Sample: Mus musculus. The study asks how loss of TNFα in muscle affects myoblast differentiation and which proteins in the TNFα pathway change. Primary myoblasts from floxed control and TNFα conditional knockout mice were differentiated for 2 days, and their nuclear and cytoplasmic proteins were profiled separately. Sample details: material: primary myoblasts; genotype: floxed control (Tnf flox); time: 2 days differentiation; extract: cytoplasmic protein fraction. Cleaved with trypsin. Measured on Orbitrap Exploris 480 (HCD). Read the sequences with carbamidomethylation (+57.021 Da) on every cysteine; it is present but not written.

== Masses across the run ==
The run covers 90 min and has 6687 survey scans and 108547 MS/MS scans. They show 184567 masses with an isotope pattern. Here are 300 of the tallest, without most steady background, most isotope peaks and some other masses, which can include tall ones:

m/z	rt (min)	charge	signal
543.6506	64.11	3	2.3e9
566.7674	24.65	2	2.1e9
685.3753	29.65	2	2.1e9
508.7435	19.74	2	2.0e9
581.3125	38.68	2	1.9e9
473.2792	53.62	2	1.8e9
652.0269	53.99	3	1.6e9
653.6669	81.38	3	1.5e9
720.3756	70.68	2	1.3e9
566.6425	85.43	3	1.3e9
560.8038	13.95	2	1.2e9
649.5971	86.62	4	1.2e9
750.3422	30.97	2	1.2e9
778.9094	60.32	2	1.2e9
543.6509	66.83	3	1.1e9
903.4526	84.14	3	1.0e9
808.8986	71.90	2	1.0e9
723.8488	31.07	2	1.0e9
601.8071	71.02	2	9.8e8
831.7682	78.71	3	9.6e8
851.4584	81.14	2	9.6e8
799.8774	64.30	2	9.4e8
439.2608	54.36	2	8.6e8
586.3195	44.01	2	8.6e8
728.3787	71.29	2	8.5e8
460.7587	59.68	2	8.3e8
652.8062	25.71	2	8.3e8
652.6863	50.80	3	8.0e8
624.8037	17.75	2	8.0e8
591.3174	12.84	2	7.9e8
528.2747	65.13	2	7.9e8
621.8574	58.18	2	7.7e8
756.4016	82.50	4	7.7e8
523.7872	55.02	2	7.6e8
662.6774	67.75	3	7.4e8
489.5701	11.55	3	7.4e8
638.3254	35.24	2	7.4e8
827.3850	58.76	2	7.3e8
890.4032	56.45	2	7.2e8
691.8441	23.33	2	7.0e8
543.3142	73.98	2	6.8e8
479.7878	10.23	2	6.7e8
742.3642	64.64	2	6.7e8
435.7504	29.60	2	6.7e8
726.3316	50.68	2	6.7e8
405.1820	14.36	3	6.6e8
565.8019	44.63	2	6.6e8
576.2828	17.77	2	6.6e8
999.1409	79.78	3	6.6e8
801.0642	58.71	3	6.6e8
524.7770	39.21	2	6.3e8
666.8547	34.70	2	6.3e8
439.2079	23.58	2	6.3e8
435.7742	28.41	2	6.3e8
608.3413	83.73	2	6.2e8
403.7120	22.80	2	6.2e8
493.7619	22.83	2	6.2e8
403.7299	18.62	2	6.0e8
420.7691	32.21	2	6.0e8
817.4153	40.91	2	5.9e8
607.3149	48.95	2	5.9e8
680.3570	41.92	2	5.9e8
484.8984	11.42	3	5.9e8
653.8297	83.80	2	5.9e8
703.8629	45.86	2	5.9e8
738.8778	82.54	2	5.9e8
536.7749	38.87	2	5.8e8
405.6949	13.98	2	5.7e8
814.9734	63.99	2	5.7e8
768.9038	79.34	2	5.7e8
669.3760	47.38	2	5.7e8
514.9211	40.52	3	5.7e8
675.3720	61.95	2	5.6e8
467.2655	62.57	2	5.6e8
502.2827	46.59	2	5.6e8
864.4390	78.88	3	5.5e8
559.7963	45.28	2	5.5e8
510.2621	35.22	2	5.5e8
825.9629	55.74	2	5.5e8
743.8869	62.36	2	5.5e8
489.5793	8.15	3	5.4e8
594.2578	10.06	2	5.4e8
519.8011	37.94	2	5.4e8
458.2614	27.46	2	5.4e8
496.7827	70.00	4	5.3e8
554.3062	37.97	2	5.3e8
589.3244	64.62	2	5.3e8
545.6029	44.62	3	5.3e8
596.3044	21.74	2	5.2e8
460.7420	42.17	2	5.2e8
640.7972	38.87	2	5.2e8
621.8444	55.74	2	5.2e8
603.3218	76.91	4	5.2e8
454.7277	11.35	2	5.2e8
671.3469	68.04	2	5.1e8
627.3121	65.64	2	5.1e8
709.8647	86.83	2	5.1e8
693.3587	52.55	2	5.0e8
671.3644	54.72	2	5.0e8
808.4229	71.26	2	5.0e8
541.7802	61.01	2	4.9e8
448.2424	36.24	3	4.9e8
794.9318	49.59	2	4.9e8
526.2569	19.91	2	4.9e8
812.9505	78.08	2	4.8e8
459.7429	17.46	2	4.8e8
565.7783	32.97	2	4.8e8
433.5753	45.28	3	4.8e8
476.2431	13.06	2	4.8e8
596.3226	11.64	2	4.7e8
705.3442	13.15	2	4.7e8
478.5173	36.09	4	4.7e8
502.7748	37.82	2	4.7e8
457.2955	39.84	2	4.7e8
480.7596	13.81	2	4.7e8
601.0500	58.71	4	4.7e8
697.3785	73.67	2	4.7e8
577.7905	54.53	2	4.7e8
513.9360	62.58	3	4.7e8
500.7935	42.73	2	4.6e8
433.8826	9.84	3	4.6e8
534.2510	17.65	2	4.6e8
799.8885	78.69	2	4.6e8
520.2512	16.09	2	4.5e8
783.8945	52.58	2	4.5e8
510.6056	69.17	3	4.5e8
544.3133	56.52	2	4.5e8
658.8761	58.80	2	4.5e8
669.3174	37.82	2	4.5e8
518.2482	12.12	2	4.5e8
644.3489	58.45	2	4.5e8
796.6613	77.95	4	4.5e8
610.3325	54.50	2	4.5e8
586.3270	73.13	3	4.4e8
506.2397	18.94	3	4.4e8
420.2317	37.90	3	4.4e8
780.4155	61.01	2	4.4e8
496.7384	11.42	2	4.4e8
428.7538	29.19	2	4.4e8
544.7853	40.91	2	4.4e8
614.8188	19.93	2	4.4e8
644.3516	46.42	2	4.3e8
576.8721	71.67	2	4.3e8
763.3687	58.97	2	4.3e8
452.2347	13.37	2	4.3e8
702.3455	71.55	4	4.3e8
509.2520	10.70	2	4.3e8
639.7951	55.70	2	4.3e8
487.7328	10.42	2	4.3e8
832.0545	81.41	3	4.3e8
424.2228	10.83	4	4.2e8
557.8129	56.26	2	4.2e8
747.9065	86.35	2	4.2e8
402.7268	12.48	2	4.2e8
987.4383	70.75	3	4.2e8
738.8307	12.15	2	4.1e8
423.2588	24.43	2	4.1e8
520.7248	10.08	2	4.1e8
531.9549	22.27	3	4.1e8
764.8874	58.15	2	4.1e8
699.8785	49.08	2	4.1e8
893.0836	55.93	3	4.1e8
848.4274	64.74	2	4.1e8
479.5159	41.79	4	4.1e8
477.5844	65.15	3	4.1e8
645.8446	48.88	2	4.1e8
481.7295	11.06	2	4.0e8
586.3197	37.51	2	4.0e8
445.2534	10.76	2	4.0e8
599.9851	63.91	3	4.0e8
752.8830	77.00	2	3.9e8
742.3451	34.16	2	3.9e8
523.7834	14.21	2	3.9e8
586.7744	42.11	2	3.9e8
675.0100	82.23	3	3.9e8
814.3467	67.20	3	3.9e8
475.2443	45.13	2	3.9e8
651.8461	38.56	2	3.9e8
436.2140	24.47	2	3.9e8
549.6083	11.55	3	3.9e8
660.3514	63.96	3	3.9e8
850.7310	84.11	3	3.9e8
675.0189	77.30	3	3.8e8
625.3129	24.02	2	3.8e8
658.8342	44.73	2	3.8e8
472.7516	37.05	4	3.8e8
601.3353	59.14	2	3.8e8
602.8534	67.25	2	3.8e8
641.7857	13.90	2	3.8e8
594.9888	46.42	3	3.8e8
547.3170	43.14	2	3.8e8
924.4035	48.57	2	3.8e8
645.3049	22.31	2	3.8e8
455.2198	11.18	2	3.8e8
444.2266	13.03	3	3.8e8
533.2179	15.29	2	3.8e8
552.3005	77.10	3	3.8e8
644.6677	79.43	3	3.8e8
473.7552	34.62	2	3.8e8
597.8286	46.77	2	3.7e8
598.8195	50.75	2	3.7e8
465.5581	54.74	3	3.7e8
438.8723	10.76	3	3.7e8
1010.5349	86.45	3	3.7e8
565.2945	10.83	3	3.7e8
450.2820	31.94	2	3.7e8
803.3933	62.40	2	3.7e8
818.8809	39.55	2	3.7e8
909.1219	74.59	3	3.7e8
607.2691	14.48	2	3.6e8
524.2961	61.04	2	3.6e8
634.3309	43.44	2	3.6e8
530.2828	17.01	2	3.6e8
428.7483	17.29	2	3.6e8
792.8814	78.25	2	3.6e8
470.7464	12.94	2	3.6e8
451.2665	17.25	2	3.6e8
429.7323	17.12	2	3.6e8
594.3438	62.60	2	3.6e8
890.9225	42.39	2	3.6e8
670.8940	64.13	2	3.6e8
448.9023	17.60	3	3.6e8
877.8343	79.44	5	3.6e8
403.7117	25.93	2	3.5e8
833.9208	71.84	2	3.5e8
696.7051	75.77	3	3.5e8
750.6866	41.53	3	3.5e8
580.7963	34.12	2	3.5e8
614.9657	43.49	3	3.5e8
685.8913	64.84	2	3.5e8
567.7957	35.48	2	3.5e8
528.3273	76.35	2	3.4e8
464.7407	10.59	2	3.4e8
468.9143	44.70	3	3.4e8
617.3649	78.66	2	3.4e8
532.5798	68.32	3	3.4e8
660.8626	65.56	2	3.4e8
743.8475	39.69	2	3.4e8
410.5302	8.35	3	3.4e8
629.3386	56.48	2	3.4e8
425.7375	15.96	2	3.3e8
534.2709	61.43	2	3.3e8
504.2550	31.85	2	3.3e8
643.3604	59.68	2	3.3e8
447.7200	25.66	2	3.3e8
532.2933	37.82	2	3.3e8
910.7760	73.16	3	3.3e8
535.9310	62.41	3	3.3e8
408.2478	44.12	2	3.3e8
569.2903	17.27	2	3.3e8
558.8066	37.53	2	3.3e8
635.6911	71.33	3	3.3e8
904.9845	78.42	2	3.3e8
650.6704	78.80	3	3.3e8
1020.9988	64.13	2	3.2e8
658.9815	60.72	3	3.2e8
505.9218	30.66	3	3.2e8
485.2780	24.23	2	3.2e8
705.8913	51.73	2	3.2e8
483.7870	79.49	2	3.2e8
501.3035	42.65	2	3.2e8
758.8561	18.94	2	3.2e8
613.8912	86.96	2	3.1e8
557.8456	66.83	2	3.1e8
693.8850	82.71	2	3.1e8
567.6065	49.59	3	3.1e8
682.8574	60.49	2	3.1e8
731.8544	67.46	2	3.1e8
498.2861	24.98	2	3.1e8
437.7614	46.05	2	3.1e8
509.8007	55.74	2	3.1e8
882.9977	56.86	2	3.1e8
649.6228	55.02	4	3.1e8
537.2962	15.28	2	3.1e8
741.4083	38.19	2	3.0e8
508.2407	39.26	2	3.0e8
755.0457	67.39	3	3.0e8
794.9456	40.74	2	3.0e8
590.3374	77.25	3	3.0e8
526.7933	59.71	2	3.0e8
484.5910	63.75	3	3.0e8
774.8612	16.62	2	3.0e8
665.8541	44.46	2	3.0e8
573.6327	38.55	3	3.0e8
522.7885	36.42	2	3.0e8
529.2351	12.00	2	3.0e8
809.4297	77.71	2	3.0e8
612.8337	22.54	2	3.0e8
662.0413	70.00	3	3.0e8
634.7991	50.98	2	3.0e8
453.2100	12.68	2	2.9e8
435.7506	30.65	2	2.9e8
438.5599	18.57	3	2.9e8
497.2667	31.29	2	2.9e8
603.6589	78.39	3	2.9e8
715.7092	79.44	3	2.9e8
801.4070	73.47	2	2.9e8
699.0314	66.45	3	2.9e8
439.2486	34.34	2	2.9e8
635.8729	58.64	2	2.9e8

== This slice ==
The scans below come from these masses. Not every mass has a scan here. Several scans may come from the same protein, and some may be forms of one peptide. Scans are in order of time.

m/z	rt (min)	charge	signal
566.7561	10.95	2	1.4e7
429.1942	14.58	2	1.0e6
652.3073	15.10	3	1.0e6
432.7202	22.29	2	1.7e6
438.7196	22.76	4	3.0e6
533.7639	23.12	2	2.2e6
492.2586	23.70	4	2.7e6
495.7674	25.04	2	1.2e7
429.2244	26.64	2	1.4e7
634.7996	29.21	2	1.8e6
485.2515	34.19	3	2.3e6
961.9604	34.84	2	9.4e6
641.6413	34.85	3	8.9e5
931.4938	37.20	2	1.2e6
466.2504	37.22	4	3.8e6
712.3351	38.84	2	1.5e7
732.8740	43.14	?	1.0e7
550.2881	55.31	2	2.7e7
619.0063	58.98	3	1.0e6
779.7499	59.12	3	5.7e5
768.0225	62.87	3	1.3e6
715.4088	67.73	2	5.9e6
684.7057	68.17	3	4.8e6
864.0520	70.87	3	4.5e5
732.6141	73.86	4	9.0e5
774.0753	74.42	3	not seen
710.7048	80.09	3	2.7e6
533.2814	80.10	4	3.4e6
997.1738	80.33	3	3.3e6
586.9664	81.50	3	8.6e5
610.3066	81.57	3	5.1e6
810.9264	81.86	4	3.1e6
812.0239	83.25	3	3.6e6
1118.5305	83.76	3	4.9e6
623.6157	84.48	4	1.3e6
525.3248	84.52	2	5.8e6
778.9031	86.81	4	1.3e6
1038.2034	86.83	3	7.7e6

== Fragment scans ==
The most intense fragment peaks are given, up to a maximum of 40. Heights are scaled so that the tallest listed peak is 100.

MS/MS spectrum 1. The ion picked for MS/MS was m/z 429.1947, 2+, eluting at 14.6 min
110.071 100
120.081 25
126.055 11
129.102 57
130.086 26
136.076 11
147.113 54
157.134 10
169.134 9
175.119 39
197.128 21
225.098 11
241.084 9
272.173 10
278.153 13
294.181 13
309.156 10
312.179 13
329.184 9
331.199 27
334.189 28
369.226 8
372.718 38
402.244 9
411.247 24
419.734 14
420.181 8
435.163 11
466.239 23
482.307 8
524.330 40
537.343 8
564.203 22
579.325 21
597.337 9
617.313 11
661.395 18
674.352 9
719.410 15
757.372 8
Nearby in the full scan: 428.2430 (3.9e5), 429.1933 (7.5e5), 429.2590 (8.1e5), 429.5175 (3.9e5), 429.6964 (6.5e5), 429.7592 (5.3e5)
Identified fragments: {"Imm-H": 110.071, "Imm-F": 120.081, "y(1)-18": 129.102, "y(1)-17": 130.086, "y(1)": 147.113, "b(2)": 241.084, "y(2)": 294.181, "y(5)^2": 309.156, "parent-18^2": 420.181, "b(4)": 435.163, "b(5)": 564.203, "y(5)": 617.313}
Peptide call: [Gln->pyro-Glu]-QEGHEFK
Confidence in the match: probable, 95%
Source protein: Ankyrin repeat domain 48 (Ankrd48, D3Z4K0)

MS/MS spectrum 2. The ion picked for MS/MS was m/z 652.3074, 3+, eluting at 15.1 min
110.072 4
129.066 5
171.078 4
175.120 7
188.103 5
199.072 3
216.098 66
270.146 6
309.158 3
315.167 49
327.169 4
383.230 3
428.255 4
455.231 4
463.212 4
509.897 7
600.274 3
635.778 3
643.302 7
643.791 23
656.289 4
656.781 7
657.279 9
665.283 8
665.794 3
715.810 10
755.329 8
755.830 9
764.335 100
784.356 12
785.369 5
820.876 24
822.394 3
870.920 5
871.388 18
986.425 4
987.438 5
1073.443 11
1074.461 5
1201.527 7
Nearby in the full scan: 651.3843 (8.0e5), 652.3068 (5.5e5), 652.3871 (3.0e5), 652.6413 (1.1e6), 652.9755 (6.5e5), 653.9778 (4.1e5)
Identified fragments: {"Imm-H": 110.072, "y(1)": 175.120, "a(2)": 188.103, "b(2)-17": 199.072, "b(2)": 216.098, "internal-PTQ-18": 309.158, "b(3)": 315.167, "internal-PTQ": 327.169, "b(4)": 428.255, "y(3)": 463.212, "y(4)": 600.274, "y(11)-18^2": 656.289, "y(11)-17^2": 656.781, "y(11)-17^2 13C": 657.279, "y(11)^2": 665.283, "y(12)^2": 715.810, "y(13)-18^2": 755.329, "y(13)-17^2": 755.830, "y(13)^2": 764.335, "y(6)": 784.356, "y(14)^2": 820.876, "y(7)": 871.388, "y(8)": 986.425, "y(9)": 1073.443}
Peptide call: TNVLPTQQSDSPSHCQR
Confidence in the match: confident, 99%
Source protein: DNA-directed RNA polymerase II subunit GRINL1A (Polr2m, Q6P6I6)

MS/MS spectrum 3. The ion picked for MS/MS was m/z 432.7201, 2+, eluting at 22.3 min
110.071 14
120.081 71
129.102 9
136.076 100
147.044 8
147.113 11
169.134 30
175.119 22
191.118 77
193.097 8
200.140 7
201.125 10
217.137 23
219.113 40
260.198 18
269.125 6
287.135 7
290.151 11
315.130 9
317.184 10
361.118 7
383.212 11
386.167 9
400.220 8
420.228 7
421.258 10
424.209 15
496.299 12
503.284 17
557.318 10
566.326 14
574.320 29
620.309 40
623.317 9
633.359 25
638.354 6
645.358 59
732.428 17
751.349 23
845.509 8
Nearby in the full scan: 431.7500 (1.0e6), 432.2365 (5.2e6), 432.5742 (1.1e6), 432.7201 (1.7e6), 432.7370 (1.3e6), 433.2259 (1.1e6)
Identified fragments: {"y(1)-18": 129.102, "y(1)": 147.113, "a(2)": 217.137, "y(2)": 260.198, "y(3)": 420.228, "parent-17^2": 424.209, "y(5)": 620.309, "y(6)": 751.349}
Peptide call: LMAECLK
Confidence in the match: probable, 95%
Source protein: Serine/threonine-protein kinase B-raf (Braf, P28028)
Further peaks fit a co-eluting peptide: AFAAGADIK (2+, m/z 432.24): b(2) 219.113, b(3) 290.151, y(5) 503.284, y(6) 574.320, y(7) 645.358

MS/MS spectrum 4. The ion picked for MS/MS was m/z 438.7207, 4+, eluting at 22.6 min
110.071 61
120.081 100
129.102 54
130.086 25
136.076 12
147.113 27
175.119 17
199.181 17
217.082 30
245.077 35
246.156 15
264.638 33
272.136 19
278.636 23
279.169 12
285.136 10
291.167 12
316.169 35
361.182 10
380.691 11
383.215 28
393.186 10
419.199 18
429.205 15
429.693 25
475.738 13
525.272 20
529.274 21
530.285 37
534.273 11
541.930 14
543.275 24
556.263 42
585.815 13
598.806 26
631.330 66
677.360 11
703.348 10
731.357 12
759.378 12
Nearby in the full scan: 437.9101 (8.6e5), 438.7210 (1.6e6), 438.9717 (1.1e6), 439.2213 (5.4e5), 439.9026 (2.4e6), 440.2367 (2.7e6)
Identified fragments: {"Imm-H": 110.071, "Imm-F": 120.081, "y(1)-18": 129.102, "y(1)-17": 130.086, "Imm-Y": 136.076, "y(1)": 147.113, "b(2)": 272.136, "b(4)^2": 278.636, "internal-FH": 285.136, "y(3)": 291.167, "b(6)-17^2": 393.186, "b(3)": 419.199, "y(8)^2": 475.738, "y(9)^2": 525.272, "b(4)": 556.263, "y(10)^2": 598.806, "b(11)^2": 731.357}
Peptide call: RDFHFVYRPQDSGK
Confidence in the match: confident, 99%
Source protein: Ras and Rab interactor 3 (Rin3, P59729)

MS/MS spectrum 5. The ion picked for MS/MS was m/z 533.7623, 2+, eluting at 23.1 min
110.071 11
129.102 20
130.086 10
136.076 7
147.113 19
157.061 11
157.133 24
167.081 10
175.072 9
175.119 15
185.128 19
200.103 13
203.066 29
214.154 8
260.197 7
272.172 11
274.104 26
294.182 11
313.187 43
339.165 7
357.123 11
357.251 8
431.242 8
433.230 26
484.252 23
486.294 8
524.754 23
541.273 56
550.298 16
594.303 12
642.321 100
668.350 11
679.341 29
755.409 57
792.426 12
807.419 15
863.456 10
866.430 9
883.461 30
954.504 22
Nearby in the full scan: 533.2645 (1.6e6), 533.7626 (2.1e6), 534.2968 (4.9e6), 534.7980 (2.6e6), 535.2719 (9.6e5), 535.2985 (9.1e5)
Identified fragments: {"Imm-H": 110.071, "y(1)-18": 129.102, "y(1)-17": 130.086, "Imm-Y": 136.076, "y(1)": 147.113, "y(2)": 294.182, "b(3)-17": 357.123, "y(3)": 431.242, "parent-18^2": 524.754, "y(4)": 594.303, "y(6)": 807.419}
Peptide call: QMNVYHFK
Confidence in the match: confident, 99%
Source protein: WD repeat domain phosphoinositide-interacting protein 1 (Wipi1, Q8R3E3)

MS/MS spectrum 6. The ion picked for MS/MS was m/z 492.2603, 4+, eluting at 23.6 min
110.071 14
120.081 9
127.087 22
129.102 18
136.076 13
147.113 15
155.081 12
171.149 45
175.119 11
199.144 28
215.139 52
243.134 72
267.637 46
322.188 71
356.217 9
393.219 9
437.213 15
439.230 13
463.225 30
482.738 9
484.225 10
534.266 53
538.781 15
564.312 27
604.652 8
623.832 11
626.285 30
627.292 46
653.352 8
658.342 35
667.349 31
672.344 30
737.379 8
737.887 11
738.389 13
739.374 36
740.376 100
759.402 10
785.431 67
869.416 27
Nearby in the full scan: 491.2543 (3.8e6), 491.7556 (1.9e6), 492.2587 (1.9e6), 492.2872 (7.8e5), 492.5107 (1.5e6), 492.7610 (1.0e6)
Identified fragments: {"Imm-H": 110.071, "Imm-F": 120.081, "a(2)": 127.087, "b(2)": 155.081, "y(1)": 175.119, "y(4)^2": 267.637, "y(2)": 322.188, "y(3)": 437.213, "y(4)": 534.266, "b(10)^2": 538.781, "y(16)^3": 604.652, "b(12)^2": 623.832, "b(13)-18^2": 658.342, "b(13)^2": 667.349, "y(13)^2": 737.887, "y(13)^2 13C": 738.389}
Peptide call: GPSLHHGRPHLGSVPDFR
Confidence in the match: confident, 99%
Source protein: Liprin-alpha 1 (Ppfia1, B8QI33)
Further peaks fit a co-eluting peptide: LELYSSNR (2+, m/z 491.25): b(2) 243.134, b(3) 356.217, y(4) 463.225, y(5) 626.285, y(6) 739.374

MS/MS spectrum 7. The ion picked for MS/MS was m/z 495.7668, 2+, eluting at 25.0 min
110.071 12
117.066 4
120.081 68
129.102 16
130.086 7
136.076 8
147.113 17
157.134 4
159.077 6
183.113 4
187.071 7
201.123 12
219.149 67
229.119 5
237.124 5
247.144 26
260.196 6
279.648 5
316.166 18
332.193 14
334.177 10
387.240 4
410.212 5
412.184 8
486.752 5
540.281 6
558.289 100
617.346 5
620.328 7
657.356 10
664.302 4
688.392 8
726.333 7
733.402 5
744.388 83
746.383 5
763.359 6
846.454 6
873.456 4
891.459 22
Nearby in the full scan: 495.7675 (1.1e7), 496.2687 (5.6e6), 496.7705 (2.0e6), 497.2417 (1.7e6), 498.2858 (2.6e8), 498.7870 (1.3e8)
Identified fragments: {"Imm-F": 120.081, "y(1)-18": 129.102, "y(1)-17": 130.086, "y(1)": 147.113, "internal-EG-28": 159.077, "internal-EG": 187.071, "a(2)": 219.149, "b(2)": 247.144, "y(5)^2": 279.648, "b(3)-18": 316.166, "y(3)": 332.193, "b(3)": 334.177, "internal-PEGQ": 412.184, "y(5)-18": 540.281, "y(5)": 558.289, "y(6)": 657.356, "y(7)": 744.388, "y(8)-18": 873.456, "y(8)": 891.459}
Peptide call: VFSVPEGQK
Confidence in the match: confident, 99%
Source protein: WD repeat domain phosphoinositide-interacting protein 1 (Wipi1, Q8R3E3)

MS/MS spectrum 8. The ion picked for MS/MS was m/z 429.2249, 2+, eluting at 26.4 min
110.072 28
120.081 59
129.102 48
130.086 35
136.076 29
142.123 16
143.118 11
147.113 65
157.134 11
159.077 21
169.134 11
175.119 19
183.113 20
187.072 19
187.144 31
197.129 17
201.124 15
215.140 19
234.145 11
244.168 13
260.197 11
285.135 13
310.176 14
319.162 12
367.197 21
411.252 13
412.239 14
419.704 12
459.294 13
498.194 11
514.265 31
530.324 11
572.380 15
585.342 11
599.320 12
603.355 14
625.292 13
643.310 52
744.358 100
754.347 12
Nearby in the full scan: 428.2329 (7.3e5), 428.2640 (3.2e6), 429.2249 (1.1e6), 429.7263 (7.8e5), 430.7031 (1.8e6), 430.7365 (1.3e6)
Identified fragments: {"Imm-F": 120.081, "y(1)-18": 129.102, "y(1)-17": 130.086, "Imm-Y": 136.076, "y(1)": 147.113, "a(2)": 187.144, "b(2)-18": 197.129, "b(2)": 215.140, "y(2)": 310.176, "y(3)": 367.197, "y(4)": 514.265, "y(5)-18": 625.292, "y(5)": 643.310, "y(6)": 744.358}
Peptide call: LTEFGYK
Confidence in the match: confident, 99%
Source protein: Elongation factor Tu, mitochondrial (Tufm, Q8BFR5)

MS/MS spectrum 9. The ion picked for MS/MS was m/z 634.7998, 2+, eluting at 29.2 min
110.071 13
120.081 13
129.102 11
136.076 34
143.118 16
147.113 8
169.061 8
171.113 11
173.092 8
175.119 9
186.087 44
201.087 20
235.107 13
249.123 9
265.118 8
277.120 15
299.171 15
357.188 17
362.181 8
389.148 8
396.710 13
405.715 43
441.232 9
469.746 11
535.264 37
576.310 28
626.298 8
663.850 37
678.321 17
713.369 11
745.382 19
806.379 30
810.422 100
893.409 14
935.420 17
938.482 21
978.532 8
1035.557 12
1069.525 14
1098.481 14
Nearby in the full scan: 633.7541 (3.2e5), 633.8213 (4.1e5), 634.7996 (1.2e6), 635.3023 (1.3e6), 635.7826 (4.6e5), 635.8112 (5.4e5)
Identified fragments: {"Imm-F": 120.081, "Imm-Y": 136.076, "y(1)": 175.119, "a(2)": 249.123, "b(2)": 277.120, "y(5)": 678.321, "y(6)": 806.379, "y(7)": 893.409}
Peptide call: FEVSQPQDYR
Confidence in the match: confident, 99%
Source protein: Ras and Rab interactor 3 (Rin3, P59729)

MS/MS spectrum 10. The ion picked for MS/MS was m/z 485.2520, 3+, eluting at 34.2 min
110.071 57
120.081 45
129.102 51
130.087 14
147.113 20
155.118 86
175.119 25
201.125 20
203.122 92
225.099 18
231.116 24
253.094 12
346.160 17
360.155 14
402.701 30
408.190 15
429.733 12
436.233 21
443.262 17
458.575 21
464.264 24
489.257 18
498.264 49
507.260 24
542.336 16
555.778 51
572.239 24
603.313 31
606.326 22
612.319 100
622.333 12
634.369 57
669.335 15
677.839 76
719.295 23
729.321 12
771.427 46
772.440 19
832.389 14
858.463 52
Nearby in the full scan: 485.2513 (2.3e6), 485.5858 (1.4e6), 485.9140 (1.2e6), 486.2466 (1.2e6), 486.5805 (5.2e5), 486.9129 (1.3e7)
Identified fragments: {"Imm-H": 110.071, "Imm-F": 120.081, "y(1)": 175.119, "a(2)": 203.122, "internal-HS": 225.099, "b(2)": 231.116, "internal-DH": 253.094, "y(8)^2": 429.733, "y(4)": 464.264, "y(9)-18^2": 489.257, "y(9)^2": 498.264, "y(10)^2": 555.778, "y(11)-18^2": 603.313, "y(11)^2": 612.319, "y(6)": 634.369, "y(12)^2": 677.839, "y(7)": 771.427, "y(8)": 858.463}
Peptide call: VMLDHSHGLAAFR
Confidence in the match: confident, 99%
Source protein: Gamma-glutamylaminecyclotransferase (Ggact, Q923B0)

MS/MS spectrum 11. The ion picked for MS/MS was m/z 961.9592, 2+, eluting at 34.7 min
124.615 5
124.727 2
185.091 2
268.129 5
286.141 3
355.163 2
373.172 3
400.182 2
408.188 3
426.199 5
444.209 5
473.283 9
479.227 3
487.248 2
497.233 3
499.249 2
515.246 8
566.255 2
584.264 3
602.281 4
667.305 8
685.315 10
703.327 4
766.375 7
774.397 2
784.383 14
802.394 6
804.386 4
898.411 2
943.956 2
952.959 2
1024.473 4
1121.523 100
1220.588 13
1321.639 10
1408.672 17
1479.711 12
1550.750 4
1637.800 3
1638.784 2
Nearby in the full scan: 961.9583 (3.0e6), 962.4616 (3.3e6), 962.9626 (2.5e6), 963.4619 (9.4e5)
Identified fragments: {"b(2)": 185.091, "b(3)-18": 268.129, "b(3)": 286.141, "b(4)-18": 355.163, "b(4)": 373.172, "b(5)-18": 426.199, "b(5)": 444.209, "y(5)": 473.283, "a(6)": 487.248, "b(6)-18": 497.233, "b(6)": 515.246, "b(7)-18": 584.264, "b(7)": 602.281, "b(8)-18": 685.315, "b(8)": 703.327, "a(9)": 774.397, "b(9)-18": 784.383, "b(9)": 802.394, "y(8)": 804.386, "parent-18^2": 952.959, "y(10)": 1024.473, "y(11)": 1121.523, "y(12)": 1220.588, "y(13)": 1321.639, "y(14)": 1408.672, "y(15)": 1479.711, "y(16)": 1550.750}
Peptide call: PSTSAASTVPGYSEDGGALR
Confidence in the match: confident, 99%
Source protein: WD repeat domain phosphoinositide-interacting protein 1 (Wipi1, Q8R3E3)

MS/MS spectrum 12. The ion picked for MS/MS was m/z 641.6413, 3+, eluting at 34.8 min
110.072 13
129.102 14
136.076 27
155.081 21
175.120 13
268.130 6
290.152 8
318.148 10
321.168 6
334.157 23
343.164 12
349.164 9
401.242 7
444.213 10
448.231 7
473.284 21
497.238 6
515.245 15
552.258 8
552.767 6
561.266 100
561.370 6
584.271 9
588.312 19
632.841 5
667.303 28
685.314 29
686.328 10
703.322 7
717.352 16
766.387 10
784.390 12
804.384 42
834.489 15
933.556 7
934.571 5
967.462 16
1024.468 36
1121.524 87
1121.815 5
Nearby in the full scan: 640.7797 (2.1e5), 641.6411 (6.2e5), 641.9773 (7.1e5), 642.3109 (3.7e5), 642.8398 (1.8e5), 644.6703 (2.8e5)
Same neutral mass as scan 11, at another charge and at about the same time. Recurring here: scan 11's b(5), b(6), b(8), y(5), y(8), y(10) and y(11).
Identified fragments: {"Imm-Y": 136.076, "internal-PG": 155.081, "y(1)": 175.120, "b(3)-18": 268.130, "internal-PGY": 318.148, "b(5)": 444.213, "y(5)": 473.284, "b(6)-18": 497.238, "b(6)": 515.245, "y(11)-18^2": 552.258, "y(11)^2": 561.266, "b(7)-18": 584.271, "y(6)": 588.312, "b(8)-18": 685.314, "b(8)": 703.322, "y(7)": 717.352, "b(9)-18": 784.390, "y(8)": 804.384, "y(9)": 967.462, "y(10)": 1024.468, "y(11)": 1121.524}
Peptide call: PSTSAASTVPGYSEDGGALR
Confidence in the match: confident, 99%
Source protein: WD repeat domain phosphoinositide-interacting protein 1 (Wipi1, Q8R3E3)

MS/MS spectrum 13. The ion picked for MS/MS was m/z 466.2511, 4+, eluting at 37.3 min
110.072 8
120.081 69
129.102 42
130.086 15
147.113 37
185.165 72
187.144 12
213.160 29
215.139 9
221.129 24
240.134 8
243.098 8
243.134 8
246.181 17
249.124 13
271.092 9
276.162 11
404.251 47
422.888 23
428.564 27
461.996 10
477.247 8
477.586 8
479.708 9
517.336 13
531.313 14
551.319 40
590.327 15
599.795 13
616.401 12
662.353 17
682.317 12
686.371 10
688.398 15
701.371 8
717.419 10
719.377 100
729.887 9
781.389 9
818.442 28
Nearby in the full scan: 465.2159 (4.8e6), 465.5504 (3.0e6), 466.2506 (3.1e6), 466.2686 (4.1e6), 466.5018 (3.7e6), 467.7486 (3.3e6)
Identified fragments: {"Imm-H": 110.072, "Imm-F": 120.081, "y(1)-18": 129.102, "y(1)-17": 130.086, "y(1)": 147.113, "b(2)-18": 240.134, "y(2)": 246.181, "y(5)^2": 276.162, "y(4)": 404.251, "parent-17^4": 461.996, "y(5)": 551.319, "b(11)^2": 599.795}
Peptide call: KEFGGGHIKDELFGTVK
Confidence in the match: probable, 90%
Source protein: Twinfilin-2 (Twf2, Q9Z0P5)

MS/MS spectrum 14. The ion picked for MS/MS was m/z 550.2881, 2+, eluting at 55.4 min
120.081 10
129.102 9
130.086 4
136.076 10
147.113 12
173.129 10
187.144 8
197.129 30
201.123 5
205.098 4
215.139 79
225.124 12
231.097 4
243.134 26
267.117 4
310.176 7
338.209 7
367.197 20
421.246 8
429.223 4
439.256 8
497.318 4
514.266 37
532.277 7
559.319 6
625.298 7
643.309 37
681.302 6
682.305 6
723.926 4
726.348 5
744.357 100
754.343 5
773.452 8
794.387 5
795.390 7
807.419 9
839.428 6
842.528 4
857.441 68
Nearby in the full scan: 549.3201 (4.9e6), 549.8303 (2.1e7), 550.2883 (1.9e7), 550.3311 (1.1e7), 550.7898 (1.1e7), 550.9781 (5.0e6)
Compared with scan 8, this peptide measures about 242.13 Da heavier. Shared peaks include scan 8's y(1), y(2), y(3), y(4), y(5) and y(6).
Identified fragments: {"Imm-F": 120.081, "y(1)-18": 129.102, "y(1)-17": 130.086, "Imm-Y": 136.076, "y(1)": 147.113, "internal-FG": 205.098, "a(2)": 215.139, "b(2)-18": 225.124, "internal-TE": 231.097, "b(2)": 243.134, "y(2)": 310.176, "b(3)-18": 338.209, "y(3)": 367.197, "y(7)^2": 429.223, "b(4)-18": 439.256, "y(4)": 514.266, "y(5)-18": 625.298, "y(5)": 643.309, "y(6)-18": 726.348, "y(6)": 744.357, "y(7)-18": 839.428, "y(7)": 857.441}
Peptide call: ELLTEFGYK
Confidence in the match: confident, 99%
Source protein: Elongation factor Tu, mitochondrial (Tufm, Q8BFR5)

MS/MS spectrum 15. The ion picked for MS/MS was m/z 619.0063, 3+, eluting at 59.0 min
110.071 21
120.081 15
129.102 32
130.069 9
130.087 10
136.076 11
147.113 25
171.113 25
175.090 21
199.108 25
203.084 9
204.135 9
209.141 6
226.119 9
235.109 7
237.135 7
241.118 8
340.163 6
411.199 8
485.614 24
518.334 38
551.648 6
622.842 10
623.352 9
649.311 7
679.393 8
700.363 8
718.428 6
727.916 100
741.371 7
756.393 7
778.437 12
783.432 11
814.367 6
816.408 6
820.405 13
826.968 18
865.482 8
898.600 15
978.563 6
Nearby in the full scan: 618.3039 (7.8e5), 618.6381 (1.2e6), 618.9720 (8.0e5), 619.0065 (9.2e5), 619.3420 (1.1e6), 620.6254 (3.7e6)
Identified fragments: {"y(1)-18": 129.102, "y(1)-17": 130.087, "y(1)": 147.113, "a(2)": 175.090, "b(2)": 203.084, "y(15)^3": 551.648, "y(11)^2": 622.842, "y(12)^2": 679.393, "y(13)^2": 727.916, "y(14)^2": 778.437, "y(15)^2": 826.968}
Peptide call: MAPTPLLDTTRPDSLVK
Confidence in the match: probable, 90%
Source protein: Autophagy-related protein 2 homolog A (Atg2a, Q6P4T0)
Further peaks fit a co-eluting peptide: TTHAVLLEIIK (2+, m/z 619.38): b(3) 340.163, b(4) 411.199, b(6) 623.352, b(8) 865.482, y(8) 898.600, b(9) 978.563

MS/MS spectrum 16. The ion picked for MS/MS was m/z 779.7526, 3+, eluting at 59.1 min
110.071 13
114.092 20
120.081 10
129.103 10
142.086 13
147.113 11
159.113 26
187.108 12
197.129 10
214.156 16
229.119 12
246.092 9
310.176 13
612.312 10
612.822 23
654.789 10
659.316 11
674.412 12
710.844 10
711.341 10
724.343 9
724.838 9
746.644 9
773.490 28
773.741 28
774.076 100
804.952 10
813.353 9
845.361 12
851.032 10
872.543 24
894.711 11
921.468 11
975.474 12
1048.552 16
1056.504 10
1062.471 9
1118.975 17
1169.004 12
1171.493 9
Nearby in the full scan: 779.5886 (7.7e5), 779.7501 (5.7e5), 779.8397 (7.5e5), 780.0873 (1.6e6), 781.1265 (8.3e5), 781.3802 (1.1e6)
Identified fragments: {"Imm-H": 110.071, "y(1)-18": 129.103, "y(1)": 147.113, "a(2)": 214.156, "y(6)": 674.412, "b(6)-18": 711.341, "b(12)-18^2": 724.343, "b(12)-17^2": 724.838, "parent-18^3": 773.741, "parent-17^3": 774.076, "y(14)^2": 804.952, "y(8)": 872.543, "y(18)^2": 1048.552}
Peptide call: QLEETQHDKDQLVVTIEALK
Confidence in the match: probable, 90%
Source protein: Liprin-alpha 1 (Ppfia1, B8QI33)

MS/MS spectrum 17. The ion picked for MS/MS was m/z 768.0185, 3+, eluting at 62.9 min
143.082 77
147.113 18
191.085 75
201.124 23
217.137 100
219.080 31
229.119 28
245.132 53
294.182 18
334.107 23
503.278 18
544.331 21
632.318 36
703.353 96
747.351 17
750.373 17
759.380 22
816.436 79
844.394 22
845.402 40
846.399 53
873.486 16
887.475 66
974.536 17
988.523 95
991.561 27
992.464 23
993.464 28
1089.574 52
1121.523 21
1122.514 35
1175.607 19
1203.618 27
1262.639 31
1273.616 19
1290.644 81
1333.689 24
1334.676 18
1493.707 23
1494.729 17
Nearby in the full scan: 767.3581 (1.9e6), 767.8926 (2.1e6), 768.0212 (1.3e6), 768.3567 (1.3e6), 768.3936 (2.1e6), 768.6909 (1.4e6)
Identified fragments: {"y(1)": 147.113, "a(2)": 191.085, "b(2)": 219.080, "y(2)": 294.182, "b(3)": 334.107, "y(4)": 544.331, "y(13)^2": 747.351, "y(7)": 873.486, "y(8)": 974.536, "y(10)": 1175.607, "y(11)": 1262.639, "y(12)": 1333.689, "y(13)": 1493.707}
Peptide call: SMDSQFLCASSNTETVHIFK
Confidence in the match: confident, 99%
Source protein: WD repeat domain phosphoinositide-interacting protein 1 (Wipi1, Q8R3E3)

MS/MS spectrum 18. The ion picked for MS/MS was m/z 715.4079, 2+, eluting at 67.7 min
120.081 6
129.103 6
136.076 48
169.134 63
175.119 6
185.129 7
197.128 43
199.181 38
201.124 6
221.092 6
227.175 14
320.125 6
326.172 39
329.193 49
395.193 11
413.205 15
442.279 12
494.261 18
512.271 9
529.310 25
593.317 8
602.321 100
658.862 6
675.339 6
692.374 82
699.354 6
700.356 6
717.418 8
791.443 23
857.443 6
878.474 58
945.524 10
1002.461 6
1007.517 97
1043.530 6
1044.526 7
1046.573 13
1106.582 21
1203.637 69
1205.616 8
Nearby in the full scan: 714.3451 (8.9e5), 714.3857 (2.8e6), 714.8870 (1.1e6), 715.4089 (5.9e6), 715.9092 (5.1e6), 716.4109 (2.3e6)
Identified fragments: {"Imm-Y": 136.076, "internal-PV-28": 169.134, "y(1)": 175.119, "internal-PV": 197.128, "a(2)": 199.181, "internal-SI": 201.124, "b(2)": 227.175, "internal-PVE": 326.172, "y(3)": 329.193, "internal-PVES": 413.205, "y(4)": 442.279, "internal-PVESV": 512.271, "y(5)": 529.310, "y(11)-18^2": 593.317, "y(11)^2": 602.321, "y(12)^2": 658.862, "internal-PVESVY": 675.339, "y(6)": 692.374, "y(7)": 791.443, "y(8)": 878.474, "y(9)": 1007.517, "y(10)": 1106.582, "y(11)": 1203.637}
Peptide call: LLPVESVYSIPGR
Confidence in the match: confident, 99%
Source protein: Elongation factor Tu, mitochondrial (Tufm, Q8BFR5)

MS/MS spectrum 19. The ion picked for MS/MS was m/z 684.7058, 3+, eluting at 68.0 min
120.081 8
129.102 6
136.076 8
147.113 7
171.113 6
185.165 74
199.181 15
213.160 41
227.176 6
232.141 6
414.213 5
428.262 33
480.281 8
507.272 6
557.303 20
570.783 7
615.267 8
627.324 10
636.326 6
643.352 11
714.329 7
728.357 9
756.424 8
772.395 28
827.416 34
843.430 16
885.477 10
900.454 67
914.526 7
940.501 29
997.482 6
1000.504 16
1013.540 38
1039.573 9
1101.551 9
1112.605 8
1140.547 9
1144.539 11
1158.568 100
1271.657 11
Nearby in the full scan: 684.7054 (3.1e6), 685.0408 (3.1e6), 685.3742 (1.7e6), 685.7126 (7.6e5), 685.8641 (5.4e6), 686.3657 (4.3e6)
Identified fragments: {"internal-LG": 171.113, "a(2)": 185.165, "internal-II-28": 199.181, "b(2)": 213.160, "internal-II": 227.176, "y(2)": 232.141, "y(4)": 428.262, "y(10)^2": 507.272, "y(5)": 557.303, "y(7)": 772.395, "b(7)": 827.416, "y(8)": 843.430, "y(9)": 900.454, "b(8)": 940.501, "y(10)": 1013.540, "b(9)": 1039.573, "y(11)": 1112.605}
Peptide call: VIIEDEQLVLGASQEPVGR
Confidence in the match: confident, 99%
Source protein: Twinfilin-2 (Twf2, Q9Z0P5)

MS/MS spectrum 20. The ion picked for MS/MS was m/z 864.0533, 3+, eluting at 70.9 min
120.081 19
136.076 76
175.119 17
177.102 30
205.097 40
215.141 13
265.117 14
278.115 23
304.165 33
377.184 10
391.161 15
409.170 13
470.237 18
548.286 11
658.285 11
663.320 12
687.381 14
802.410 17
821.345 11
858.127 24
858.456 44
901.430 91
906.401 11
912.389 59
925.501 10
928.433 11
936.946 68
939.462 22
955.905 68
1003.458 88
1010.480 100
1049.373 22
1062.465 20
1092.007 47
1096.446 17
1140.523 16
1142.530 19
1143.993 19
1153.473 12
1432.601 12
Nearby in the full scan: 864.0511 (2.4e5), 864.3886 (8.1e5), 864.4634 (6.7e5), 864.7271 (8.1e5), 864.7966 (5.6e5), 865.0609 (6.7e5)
Identified fragments: {"Imm-F": 120.081, "Imm-Y": 136.076, "y(1)": 175.119, "a(2)": 177.102, "b(2)": 205.097, "internal-YN": 278.115, "b(3)": 304.165, "internal-VYN": 377.184, "y(4)": 548.286, "y(5)": 663.320, "y(8)": 906.401, "y(15)^2": 912.389, "y(16)^2": 955.905, "y(9)": 1003.458, "y(18)^2": 1062.465, "y(10)": 1140.523, "y(19)^2": 1143.993, "y(12)": 1432.601}
Peptide call: GFVYNVSPYMEYHPGGEDELMR
Confidence in the match: confident, 99%
Source protein: Cytochrome b5 reductase 4 (Cyb5r4, Q3TDX8)

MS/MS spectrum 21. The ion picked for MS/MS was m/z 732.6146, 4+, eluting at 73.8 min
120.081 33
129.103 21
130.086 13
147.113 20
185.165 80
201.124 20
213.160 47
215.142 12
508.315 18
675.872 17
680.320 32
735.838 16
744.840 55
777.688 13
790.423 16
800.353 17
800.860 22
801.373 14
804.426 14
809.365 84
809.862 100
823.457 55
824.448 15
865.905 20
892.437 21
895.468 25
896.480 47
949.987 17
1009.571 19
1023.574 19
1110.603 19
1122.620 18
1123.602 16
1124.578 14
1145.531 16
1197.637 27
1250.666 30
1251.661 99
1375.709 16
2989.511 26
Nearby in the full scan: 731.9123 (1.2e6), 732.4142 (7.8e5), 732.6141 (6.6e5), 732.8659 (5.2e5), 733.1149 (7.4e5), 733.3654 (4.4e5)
Identified fragments: {"Imm-F": 120.081, "y(1)-18": 129.103, "y(1)-17": 130.086, "y(1)": 147.113, "y(4)": 508.315, "b(12)^2": 680.320, "b(13)-18^2": 735.838, "b(13)^2": 744.840, "b(14)-18^2": 800.353, "b(14)-18^2 13C": 800.860, "b(14)^2": 809.365, "b(14)^2 13C": 809.862, "y(7)": 823.457, "b(15)^2": 865.905, "y(9)": 1023.574, "y(10)": 1110.603, "y(11)": 1197.637}
Peptide call: EHLPQHSVSSQEEEISSSIDSLFITK
Confidence in the match: probable, 90%
Source protein: DNA-directed RNA polymerase II subunit GRINL1A (Polr2m, Q6P6I6)

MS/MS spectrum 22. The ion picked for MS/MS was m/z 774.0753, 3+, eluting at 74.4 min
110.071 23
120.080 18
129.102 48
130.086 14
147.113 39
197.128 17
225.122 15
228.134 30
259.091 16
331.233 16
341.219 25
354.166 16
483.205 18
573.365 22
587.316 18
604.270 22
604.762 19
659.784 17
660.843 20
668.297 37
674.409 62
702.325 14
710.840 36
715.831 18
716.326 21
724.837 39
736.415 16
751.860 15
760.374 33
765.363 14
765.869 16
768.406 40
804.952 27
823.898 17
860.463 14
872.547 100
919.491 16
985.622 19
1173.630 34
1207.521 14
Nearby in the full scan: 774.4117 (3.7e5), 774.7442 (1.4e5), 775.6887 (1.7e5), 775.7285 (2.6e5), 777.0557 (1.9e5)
Against scan 16, the neutral mass is about 17.03 Da lighter. Recurring here: scan 16's y(1), y(6), y(8) and y(14)^2.
Identified fragments: {"Imm-H": 110.071, "y(1)-18": 129.102, "y(1)-17": 130.086, "y(1)": 147.113, "a(2)": 197.128, "b(2)": 225.122, "internal-EE": 259.091, "y(3)": 331.233, "internal-QLV": 341.219, "b(3)": 354.166, "b(4)": 483.205, "y(5)": 573.365, "b(10)^2": 604.270, "b(11)-17^2": 659.784, "b(11)^2": 668.297, "y(6)": 674.409, "b(12)-18^2": 715.831, "b(12)-17^2": 716.326, "b(12)^2": 724.837, "y(13)^2": 736.415, "b(13)-18^2": 765.363, "b(13)-17^2": 765.869, "parent-17^3": 768.406, "y(14)^2": 804.952, "b(14)^2": 823.898, "y(15)-17^2": 860.463, "y(8)": 872.547, "y(16)^2": 919.491, "y(9)": 985.622, "b(10)": 1207.521}
Peptide call: [Gln->pyro-Glu]-QLEETQHDKDQLVVTIEALK
Confidence in the match: confident, 99%
Source protein: Liprin-alpha 1 (Ppfia1, B8QI33)

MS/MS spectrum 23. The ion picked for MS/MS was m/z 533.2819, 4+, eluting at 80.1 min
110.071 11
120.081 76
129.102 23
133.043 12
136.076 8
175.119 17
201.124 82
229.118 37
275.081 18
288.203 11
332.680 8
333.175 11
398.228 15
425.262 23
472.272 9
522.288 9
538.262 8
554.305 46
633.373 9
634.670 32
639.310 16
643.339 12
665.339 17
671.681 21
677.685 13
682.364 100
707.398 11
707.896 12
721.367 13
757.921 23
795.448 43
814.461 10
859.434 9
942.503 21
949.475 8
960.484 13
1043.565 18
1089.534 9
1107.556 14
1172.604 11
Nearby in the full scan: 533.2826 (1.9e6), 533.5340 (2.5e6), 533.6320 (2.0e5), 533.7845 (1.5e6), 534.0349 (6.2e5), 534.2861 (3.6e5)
Identified fragments: {"Imm-H": 110.071, "Imm-F": 120.081, "Imm-C(cam)": 133.043, "y(1)": 175.119, "a(2)": 201.124, "b(2)": 229.118, "internal-GGC": 275.081, "y(2)": 288.203, "y(5)-18^2": 332.680, "y(5)-17^2": 333.175, "y(6)^2": 398.228, "y(3)": 425.262, "y(8)^2": 522.288, "y(4)": 554.305, "y(16)^3": 634.670, "y(5)-17": 665.339, "y(17)^3": 677.685, "y(5)": 682.364, "y(11)^2": 707.398, "y(11)^2 13C": 707.896, "y(12)^2": 757.921, "y(6)": 795.448, "y(13)^2": 814.461, "y(8)": 1043.565, "y(9)": 1172.604}
Peptide call: VEGGCITKLETFIQEHLR
Confidence in the match: confident, 99%
Source protein: CD151 antigen (Cd151, O35566)

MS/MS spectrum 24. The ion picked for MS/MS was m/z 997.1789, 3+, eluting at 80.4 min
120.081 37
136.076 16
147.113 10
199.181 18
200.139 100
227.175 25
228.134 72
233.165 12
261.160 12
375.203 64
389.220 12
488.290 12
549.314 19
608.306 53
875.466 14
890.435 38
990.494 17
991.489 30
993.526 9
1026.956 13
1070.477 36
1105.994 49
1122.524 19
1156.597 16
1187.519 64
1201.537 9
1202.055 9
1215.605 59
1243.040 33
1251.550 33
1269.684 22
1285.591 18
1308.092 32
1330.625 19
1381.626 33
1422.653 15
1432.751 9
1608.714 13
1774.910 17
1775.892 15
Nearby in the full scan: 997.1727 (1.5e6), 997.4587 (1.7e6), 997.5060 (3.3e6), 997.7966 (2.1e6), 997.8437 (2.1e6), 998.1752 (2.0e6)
Identified fragments: {"Imm-Y": 136.076, "y(1)": 147.113, "a(2)": 199.181, "b(2)": 227.175, "y(11)^2": 608.306, "y(8)": 875.466, "y(9)": 990.494, "parent-17^3": 991.489, "b(11)": 1156.597, "y(11)": 1215.605, "b(12)": 1269.684, "y(12)": 1330.625, "b(13)": 1432.751, "b(16)": 1774.910}
Peptide call: LLVASSDGHLYIYNLDPQDGGECVLIK
Confidence in the match: probable, 90%
Source protein: WD repeat domain phosphoinositide-interacting protein 1 (Wipi1, Q8R3E3)
Further peaks fit a co-eluting peptide: NIFLQYASTEVDGEHYMTPEDFVQR (3+, m/z 997.13): b(2) 228.134, b(3) 375.203, b(4) 488.290, y(4) 549.314, y(7) 890.435, y(9) 1122.524, y(10) 1285.591, y(11) 1422.653, y(13) 1608.714

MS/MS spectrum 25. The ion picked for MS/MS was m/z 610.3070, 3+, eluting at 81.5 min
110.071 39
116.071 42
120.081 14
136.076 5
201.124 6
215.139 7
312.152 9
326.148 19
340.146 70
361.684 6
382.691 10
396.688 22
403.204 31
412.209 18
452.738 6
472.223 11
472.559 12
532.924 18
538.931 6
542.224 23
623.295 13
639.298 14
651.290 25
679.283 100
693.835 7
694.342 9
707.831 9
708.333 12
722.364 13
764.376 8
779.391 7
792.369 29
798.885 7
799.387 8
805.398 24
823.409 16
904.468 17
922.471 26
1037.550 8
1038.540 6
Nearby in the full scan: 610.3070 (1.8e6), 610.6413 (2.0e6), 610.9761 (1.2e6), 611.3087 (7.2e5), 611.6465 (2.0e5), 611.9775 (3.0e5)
Identified fragments: no ion series assigned
Peptide call: unidentified

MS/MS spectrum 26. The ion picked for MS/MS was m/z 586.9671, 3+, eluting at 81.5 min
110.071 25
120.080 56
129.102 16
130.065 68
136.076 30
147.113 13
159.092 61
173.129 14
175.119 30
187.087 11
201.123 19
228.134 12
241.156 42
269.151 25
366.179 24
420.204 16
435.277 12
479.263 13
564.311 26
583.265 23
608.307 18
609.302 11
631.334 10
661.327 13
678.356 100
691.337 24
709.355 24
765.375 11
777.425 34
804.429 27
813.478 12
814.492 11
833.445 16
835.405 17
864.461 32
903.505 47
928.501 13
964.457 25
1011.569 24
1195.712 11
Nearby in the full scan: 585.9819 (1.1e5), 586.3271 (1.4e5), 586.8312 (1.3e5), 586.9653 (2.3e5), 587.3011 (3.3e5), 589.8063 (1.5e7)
Identified fragments: {"Imm-H": 110.071, "Imm-F": 120.080, "Imm-W": 159.092, "y(1)": 175.119, "a(2)": 201.123, "b(3)": 366.179, "y(3)": 435.277, "b(4)": 479.263, "y(4)": 564.311, "b(5)": 608.307, "y(5)-17": 661.327, "y(5)": 678.356, "b(6)-18": 691.337, "b(6)": 709.355, "y(6)": 777.425, "y(7)": 864.461, "b(8)-18": 964.457}
Peptide call: DIHLETWSVNEFLR
Confidence in the match: confident, 99%
Source protein: Autophagy-related protein 2 homolog A (Atg2a, Q6P4T0)

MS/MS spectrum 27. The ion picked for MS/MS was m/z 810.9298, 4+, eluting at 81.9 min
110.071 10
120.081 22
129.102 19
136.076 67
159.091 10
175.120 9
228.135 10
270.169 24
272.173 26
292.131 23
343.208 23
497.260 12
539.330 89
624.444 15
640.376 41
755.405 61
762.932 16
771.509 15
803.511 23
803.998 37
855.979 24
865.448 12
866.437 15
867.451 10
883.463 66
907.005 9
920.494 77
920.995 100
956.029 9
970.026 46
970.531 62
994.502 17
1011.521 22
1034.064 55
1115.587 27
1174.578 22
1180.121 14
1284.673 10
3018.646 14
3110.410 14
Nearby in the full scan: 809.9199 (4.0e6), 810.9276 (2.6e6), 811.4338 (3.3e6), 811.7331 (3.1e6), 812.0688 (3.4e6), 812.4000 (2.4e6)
Identified fragments: {"Imm-H": 110.071, "Imm-F": 120.081, "Imm-Y": 136.076, "Imm-W": 159.091, "y(1)": 175.120, "internal-VQ": 228.135, "y(5)^2": 270.169, "y(2)": 272.173, "internal-QY": 292.131, "y(3)": 343.208, "y(9)-18^2": 497.260, "y(5)": 539.330, "b(6)": 624.444, "y(6)": 640.376, "y(7)": 755.405, "b(13)^2": 762.932, "b(7)": 771.509, "b(14)^2": 855.979, "y(8)-18": 865.448, "y(8)-17": 866.437, "y(8)": 883.463, "b(15)^2": 920.494, "b(15)^2 13C": 920.995, "b(16)^2": 970.026, "b(16)^2 13C": 970.531, "y(9)-17": 994.502, "y(9)": 1011.521, "b(17)^2": 1034.064, "b(18)^2": 1115.587, "y(10)": 1174.578}
Peptide call: KLGLLVFPYLHQDWEVQYQQDTPVAPR
Confidence in the match: confident, 99%
Source protein: Protein YIF1B (Yif1b, Q9CX30)

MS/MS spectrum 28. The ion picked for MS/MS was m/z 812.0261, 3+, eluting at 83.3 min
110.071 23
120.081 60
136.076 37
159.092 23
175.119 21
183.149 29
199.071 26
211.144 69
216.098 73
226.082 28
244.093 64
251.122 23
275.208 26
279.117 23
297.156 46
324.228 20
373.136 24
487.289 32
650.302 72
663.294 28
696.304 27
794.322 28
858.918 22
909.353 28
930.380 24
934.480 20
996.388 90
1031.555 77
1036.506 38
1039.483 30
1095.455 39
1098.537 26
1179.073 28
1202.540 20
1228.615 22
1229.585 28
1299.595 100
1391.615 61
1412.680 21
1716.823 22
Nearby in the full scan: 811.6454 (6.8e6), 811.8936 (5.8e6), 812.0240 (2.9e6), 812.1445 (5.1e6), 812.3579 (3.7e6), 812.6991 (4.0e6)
Identified fragments: {"Imm-F": 120.081, "Imm-Y": 136.076, "y(1)": 175.119, "a(2)": 251.122, "b(2)": 279.117, "internal-PAQ": 297.156, "y(5)": 663.294, "y(12)^2": 696.304, "y(6)": 794.322, "y(7)": 909.353, "b(8)": 930.380, "y(8)": 996.388, "y(9)": 1095.455, "y(12)": 1391.615}
Peptide call: MFMAATNYLPAQVSDMMNQDR
Confidence in the match: probable, 90%
Source protein: WD repeat domain phosphoinositide-interacting protein 1 (Wipi1, Q8R3E3)

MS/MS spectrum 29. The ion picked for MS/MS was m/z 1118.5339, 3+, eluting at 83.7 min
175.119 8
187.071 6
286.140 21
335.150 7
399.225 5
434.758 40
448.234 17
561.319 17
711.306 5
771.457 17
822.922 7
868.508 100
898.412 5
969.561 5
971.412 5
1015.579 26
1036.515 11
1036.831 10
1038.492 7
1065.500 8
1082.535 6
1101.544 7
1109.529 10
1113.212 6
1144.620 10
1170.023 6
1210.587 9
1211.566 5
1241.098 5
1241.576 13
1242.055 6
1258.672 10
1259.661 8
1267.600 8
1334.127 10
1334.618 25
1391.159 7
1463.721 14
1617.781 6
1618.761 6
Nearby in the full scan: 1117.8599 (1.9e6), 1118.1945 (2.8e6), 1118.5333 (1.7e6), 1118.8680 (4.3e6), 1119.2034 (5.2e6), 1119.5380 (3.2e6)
Identified fragments: {"y(1)": 175.119, "b(2)": 187.071, "b(3)": 286.140, "y(2)": 335.150, "b(4)": 399.225, "y(7)^2": 434.758, "y(3)": 448.234, "y(4)": 561.319, "y(6)": 771.457, "y(7)": 868.508, "y(8)": 1015.579, "b(9)": 1038.492, "b(10)": 1109.529, "y(9)": 1144.620, "b(21)^2": 1170.023, "b(11)": 1210.587, "y(10)": 1258.672, "b(12)": 1267.600, "b(14)": 1463.721}
Peptide call: GEVIPEHEFATGPVCLDDENEFPPIILCR
Confidence in the match: confident, 99%
Source protein: WD repeat domain phosphoinositide-interacting protein 1 (Wipi1, Q8R3E3)

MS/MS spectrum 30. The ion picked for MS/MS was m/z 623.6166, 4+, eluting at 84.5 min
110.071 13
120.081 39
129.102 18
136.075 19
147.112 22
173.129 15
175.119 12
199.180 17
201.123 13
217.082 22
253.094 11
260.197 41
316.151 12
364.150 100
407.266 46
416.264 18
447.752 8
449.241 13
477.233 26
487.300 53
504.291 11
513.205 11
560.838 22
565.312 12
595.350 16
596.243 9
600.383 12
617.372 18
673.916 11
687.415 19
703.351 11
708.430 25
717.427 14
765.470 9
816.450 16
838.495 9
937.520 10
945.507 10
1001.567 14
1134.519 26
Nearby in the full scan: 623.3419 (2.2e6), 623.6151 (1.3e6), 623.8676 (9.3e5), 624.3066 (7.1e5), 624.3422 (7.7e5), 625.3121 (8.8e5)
Identified fragments: {"Imm-H": 110.071, "y(1)": 175.119, "a(2)": 199.180, "y(3)": 416.264, "y(4)": 487.300, "b(10)^2": 560.838, "y(5)": 600.383, "b(11)^2": 617.372, "b(12)^2": 673.916, "y(6)": 687.415, "b(13)-18^2": 708.430, "b(13)^2": 717.427, "b(14)-17^2": 765.470, "y(7)": 816.450, "b(15)^2": 838.495, "b(17)-18^2": 937.520, "y(8)": 945.507}
Peptide call: LLPLHHLPAQLLSIEESLALQR
Confidence in the match: confident, 99%
Source protein: DNA-directed RNA polymerase II subunit GRINL1A (Polr2m, Q6P6I6)

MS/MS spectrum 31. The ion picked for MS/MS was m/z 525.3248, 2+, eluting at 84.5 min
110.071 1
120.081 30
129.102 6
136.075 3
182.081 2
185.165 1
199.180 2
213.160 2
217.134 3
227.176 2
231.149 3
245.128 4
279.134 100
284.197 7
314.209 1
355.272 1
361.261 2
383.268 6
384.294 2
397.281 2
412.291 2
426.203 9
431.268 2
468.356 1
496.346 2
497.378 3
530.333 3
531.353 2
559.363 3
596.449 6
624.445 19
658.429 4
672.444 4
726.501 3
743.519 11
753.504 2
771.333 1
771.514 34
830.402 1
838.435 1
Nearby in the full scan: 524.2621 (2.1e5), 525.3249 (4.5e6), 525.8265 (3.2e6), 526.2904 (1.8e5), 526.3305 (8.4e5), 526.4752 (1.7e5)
Identified fragments: {"Imm-F": 120.081, "Imm-Y": 136.075, "y(1)": 182.081, "internal-LV-28": 185.165, "internal-LL-28": 199.180, "internal-LV": 213.160, "internal-FP-28": 217.134, "internal-LL": 227.176, "internal-FP": 245.128, "y(2)": 279.134, "internal-LGL": 284.197, "internal-GLLV": 383.268, "a(4)": 384.294, "internal-LGLL": 397.281, "b(4)": 412.291, "y(3)": 426.203, "a(6)": 596.449, "b(6)": 624.445, "a(7)": 743.519, "b(7)-18": 753.504, "b(7)": 771.514}
Peptide call: KLGLLVFPY
Confidence in the match: probable, 95%
Source protein: Protein YIF1B (Yif1b, Q9CX30) (or a close relative)

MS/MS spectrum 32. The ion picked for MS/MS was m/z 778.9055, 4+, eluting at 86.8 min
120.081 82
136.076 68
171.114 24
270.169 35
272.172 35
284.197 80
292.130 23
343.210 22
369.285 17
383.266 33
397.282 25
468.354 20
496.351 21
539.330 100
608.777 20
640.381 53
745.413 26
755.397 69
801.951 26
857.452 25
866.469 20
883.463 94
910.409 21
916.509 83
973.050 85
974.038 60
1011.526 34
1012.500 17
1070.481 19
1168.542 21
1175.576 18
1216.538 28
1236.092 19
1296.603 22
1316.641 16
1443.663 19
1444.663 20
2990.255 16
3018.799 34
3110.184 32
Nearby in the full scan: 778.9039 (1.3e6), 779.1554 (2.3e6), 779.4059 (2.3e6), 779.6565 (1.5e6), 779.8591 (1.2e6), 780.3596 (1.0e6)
Compared with scan 27, this peptide measures about 128.10 Da lighter. The peaks in common include scan 27's y(2), y(3), y(5), y(5)^2, y(6), y(7), y(8) and y(9). Moved by the same mass: scan 27's b(6) to 496.351 (b(5) here).
Identified fragments: {"Imm-F": 120.081, "Imm-Y": 136.076, "b(2)": 171.114, "y(5)^2": 270.169, "y(2)": 272.172, "b(3)": 284.197, "internal-QY": 292.130, "y(3)": 343.210, "a(4)": 369.285, "internal-GLLV": 383.266, "b(4)": 397.282, "a(5)": 468.354, "b(5)": 496.351, "y(5)": 539.330, "y(6)": 640.381, "y(7)": 755.397, "y(8)": 883.463, "y(9)": 1011.526}
Peptide call: LGLLVFPYLHQDWEVQYQQDTPVAPR
Confidence in the match: probable, 90%
Source protein: Protein YIF1B (Yif1b, Q9CX30)

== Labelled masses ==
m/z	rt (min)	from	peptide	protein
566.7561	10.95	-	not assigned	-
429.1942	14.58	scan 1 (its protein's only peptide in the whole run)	[Gln->pyro-Glu]-QEGHEFK	Ankrd48 (rests on one peptide)
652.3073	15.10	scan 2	TNVLPTQQSDSPSHCQR	Polr2m
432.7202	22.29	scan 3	LMAECLK	Braf
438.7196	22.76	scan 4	RDFHFVYRPQDSGK	Rin3
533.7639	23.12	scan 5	QMNVYHFK	Wipi1
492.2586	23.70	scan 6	GPSLHHGRPHLGSVPDFR	Ppfia1
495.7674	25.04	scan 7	VFSVPEGQK	Wipi1
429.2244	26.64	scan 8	LTEFGYK	Tufm
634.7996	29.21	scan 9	FEVSQPQDYR	Rin3
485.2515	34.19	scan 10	VMLDHSHGLAAFR	Ggact
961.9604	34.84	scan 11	PSTSAASTVPGYSEDGGALR	Wipi1
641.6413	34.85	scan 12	PSTSAASTVPGYSEDGGALR	Wipi1
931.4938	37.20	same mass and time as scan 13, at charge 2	KEFGGGHIKDELFGTVK	Twf2
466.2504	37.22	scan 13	KEFGGGHIKDELFGTVK	Twf2
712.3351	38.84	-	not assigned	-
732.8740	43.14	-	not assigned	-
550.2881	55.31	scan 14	ELLTEFGYK	Tufm
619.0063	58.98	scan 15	MAPTPLLDTTRPDSLVK	Atg2a
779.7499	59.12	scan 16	QLEETQHDKDQLVVTIEALK	Ppfia1
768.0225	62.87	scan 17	SMDSQFLCASSNTETVHIFK	Wipi1
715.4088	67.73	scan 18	LLPVESVYSIPGR	Tufm
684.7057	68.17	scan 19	VIIEDEQLVLGASQEPVGR	Twf2
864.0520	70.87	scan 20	GFVYNVSPYMEYHPGGEDELMR	Cyb5r4
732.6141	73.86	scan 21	EHLPQHSVSSQEEEISSSIDSLFITK	Polr2m
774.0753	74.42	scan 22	[Gln->pyro-Glu]-QLEETQHDKDQLVVTIEALK	Ppfia1
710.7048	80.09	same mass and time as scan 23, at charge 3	VEGGCITKLETFIQEHLR	Cd151
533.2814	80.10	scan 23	VEGGCITKLETFIQEHLR	Cd151
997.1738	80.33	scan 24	LLVASSDGHLYIYNLDPQDGGECVLIK	Wipi1
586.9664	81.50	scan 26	DIHLETWSVNEFLR	Atg2a
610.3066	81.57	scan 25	not assigned	-
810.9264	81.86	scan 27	KLGLLVFPYLHQDWEVQYQQDTPVAPR	Yif1b
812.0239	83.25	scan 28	MFMAATNYLPAQVSDMMNQDR	Wipi1
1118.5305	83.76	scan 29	GEVIPEHEFATGPVCLDDENEFPPIILCR	Wipi1
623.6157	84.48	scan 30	LLPLHHLPAQLLSIEESLALQR	Polr2m
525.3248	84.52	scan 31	KLGLLVFPY	Yif1b (or a close relative)
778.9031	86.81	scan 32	LGLLVFPYLHQDWEVQYQQDTPVAPR	Yif1b
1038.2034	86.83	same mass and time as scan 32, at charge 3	LGLLVFPYLHQDWEVQYQQDTPVAPR	Yif1b

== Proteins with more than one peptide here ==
- Scans 2, 21 and 30: 3 peptides of DNA-directed RNA polymerase II subunit GRINL1A (Polr2m, Q6P6I6). These scans cover residues 169-194, 249-265 and 291-312 of its 366 residues.
- Scans 4 and 9: 2 peptides of Ras and Rab interactor 3 (Rin3, P59729). These scans cover residues 910-919 and 951-964 of its 980 residues.
- Scans 5, 7, 11, 12, 17, 24, 28 and 29: 7 peptides of WD repeat domain phosphoinositide-interacting protein 1 (Wipi1, Q8R3E3). These scans cover residues 82-89, 213-221, 241-260, 282-302, 329-355 and 388-436 of its 446 residues.
- Scans 6, 16 and 22: 2 peptides of Liprin-alpha 1 (Ppfia1, B8QI33). These scans cover residues 513-532 and 542-559 of its 1267 residues.
- Scans 8, 14 and 18: 3 peptides of Elongation factor Tu, mitochondrial (Tufm, Q8BFR5). These scans cover residues 201-209 and 259-271 of its 452 residues.
- Scans 13 and 19: 2 peptides of Twinfilin-2 (Twf2, Q9Z0P5). These scans cover residues 30-48 and 110-126 of its 349 residues.
- Scans 15 and 26: 2 peptides of Autophagy-related protein 2 homolog A (Atg2a, Q6P4T0). These scans cover residues 51-64 and 411-427 of its 1914 residues.
- Scans 27, 31 and 32: 3 peptides of Protein YIF1B (Yif1b, Q9CX30). These scans cover residues 120-146 of its 311 residues. 1 of the peptides could also come from a close relative.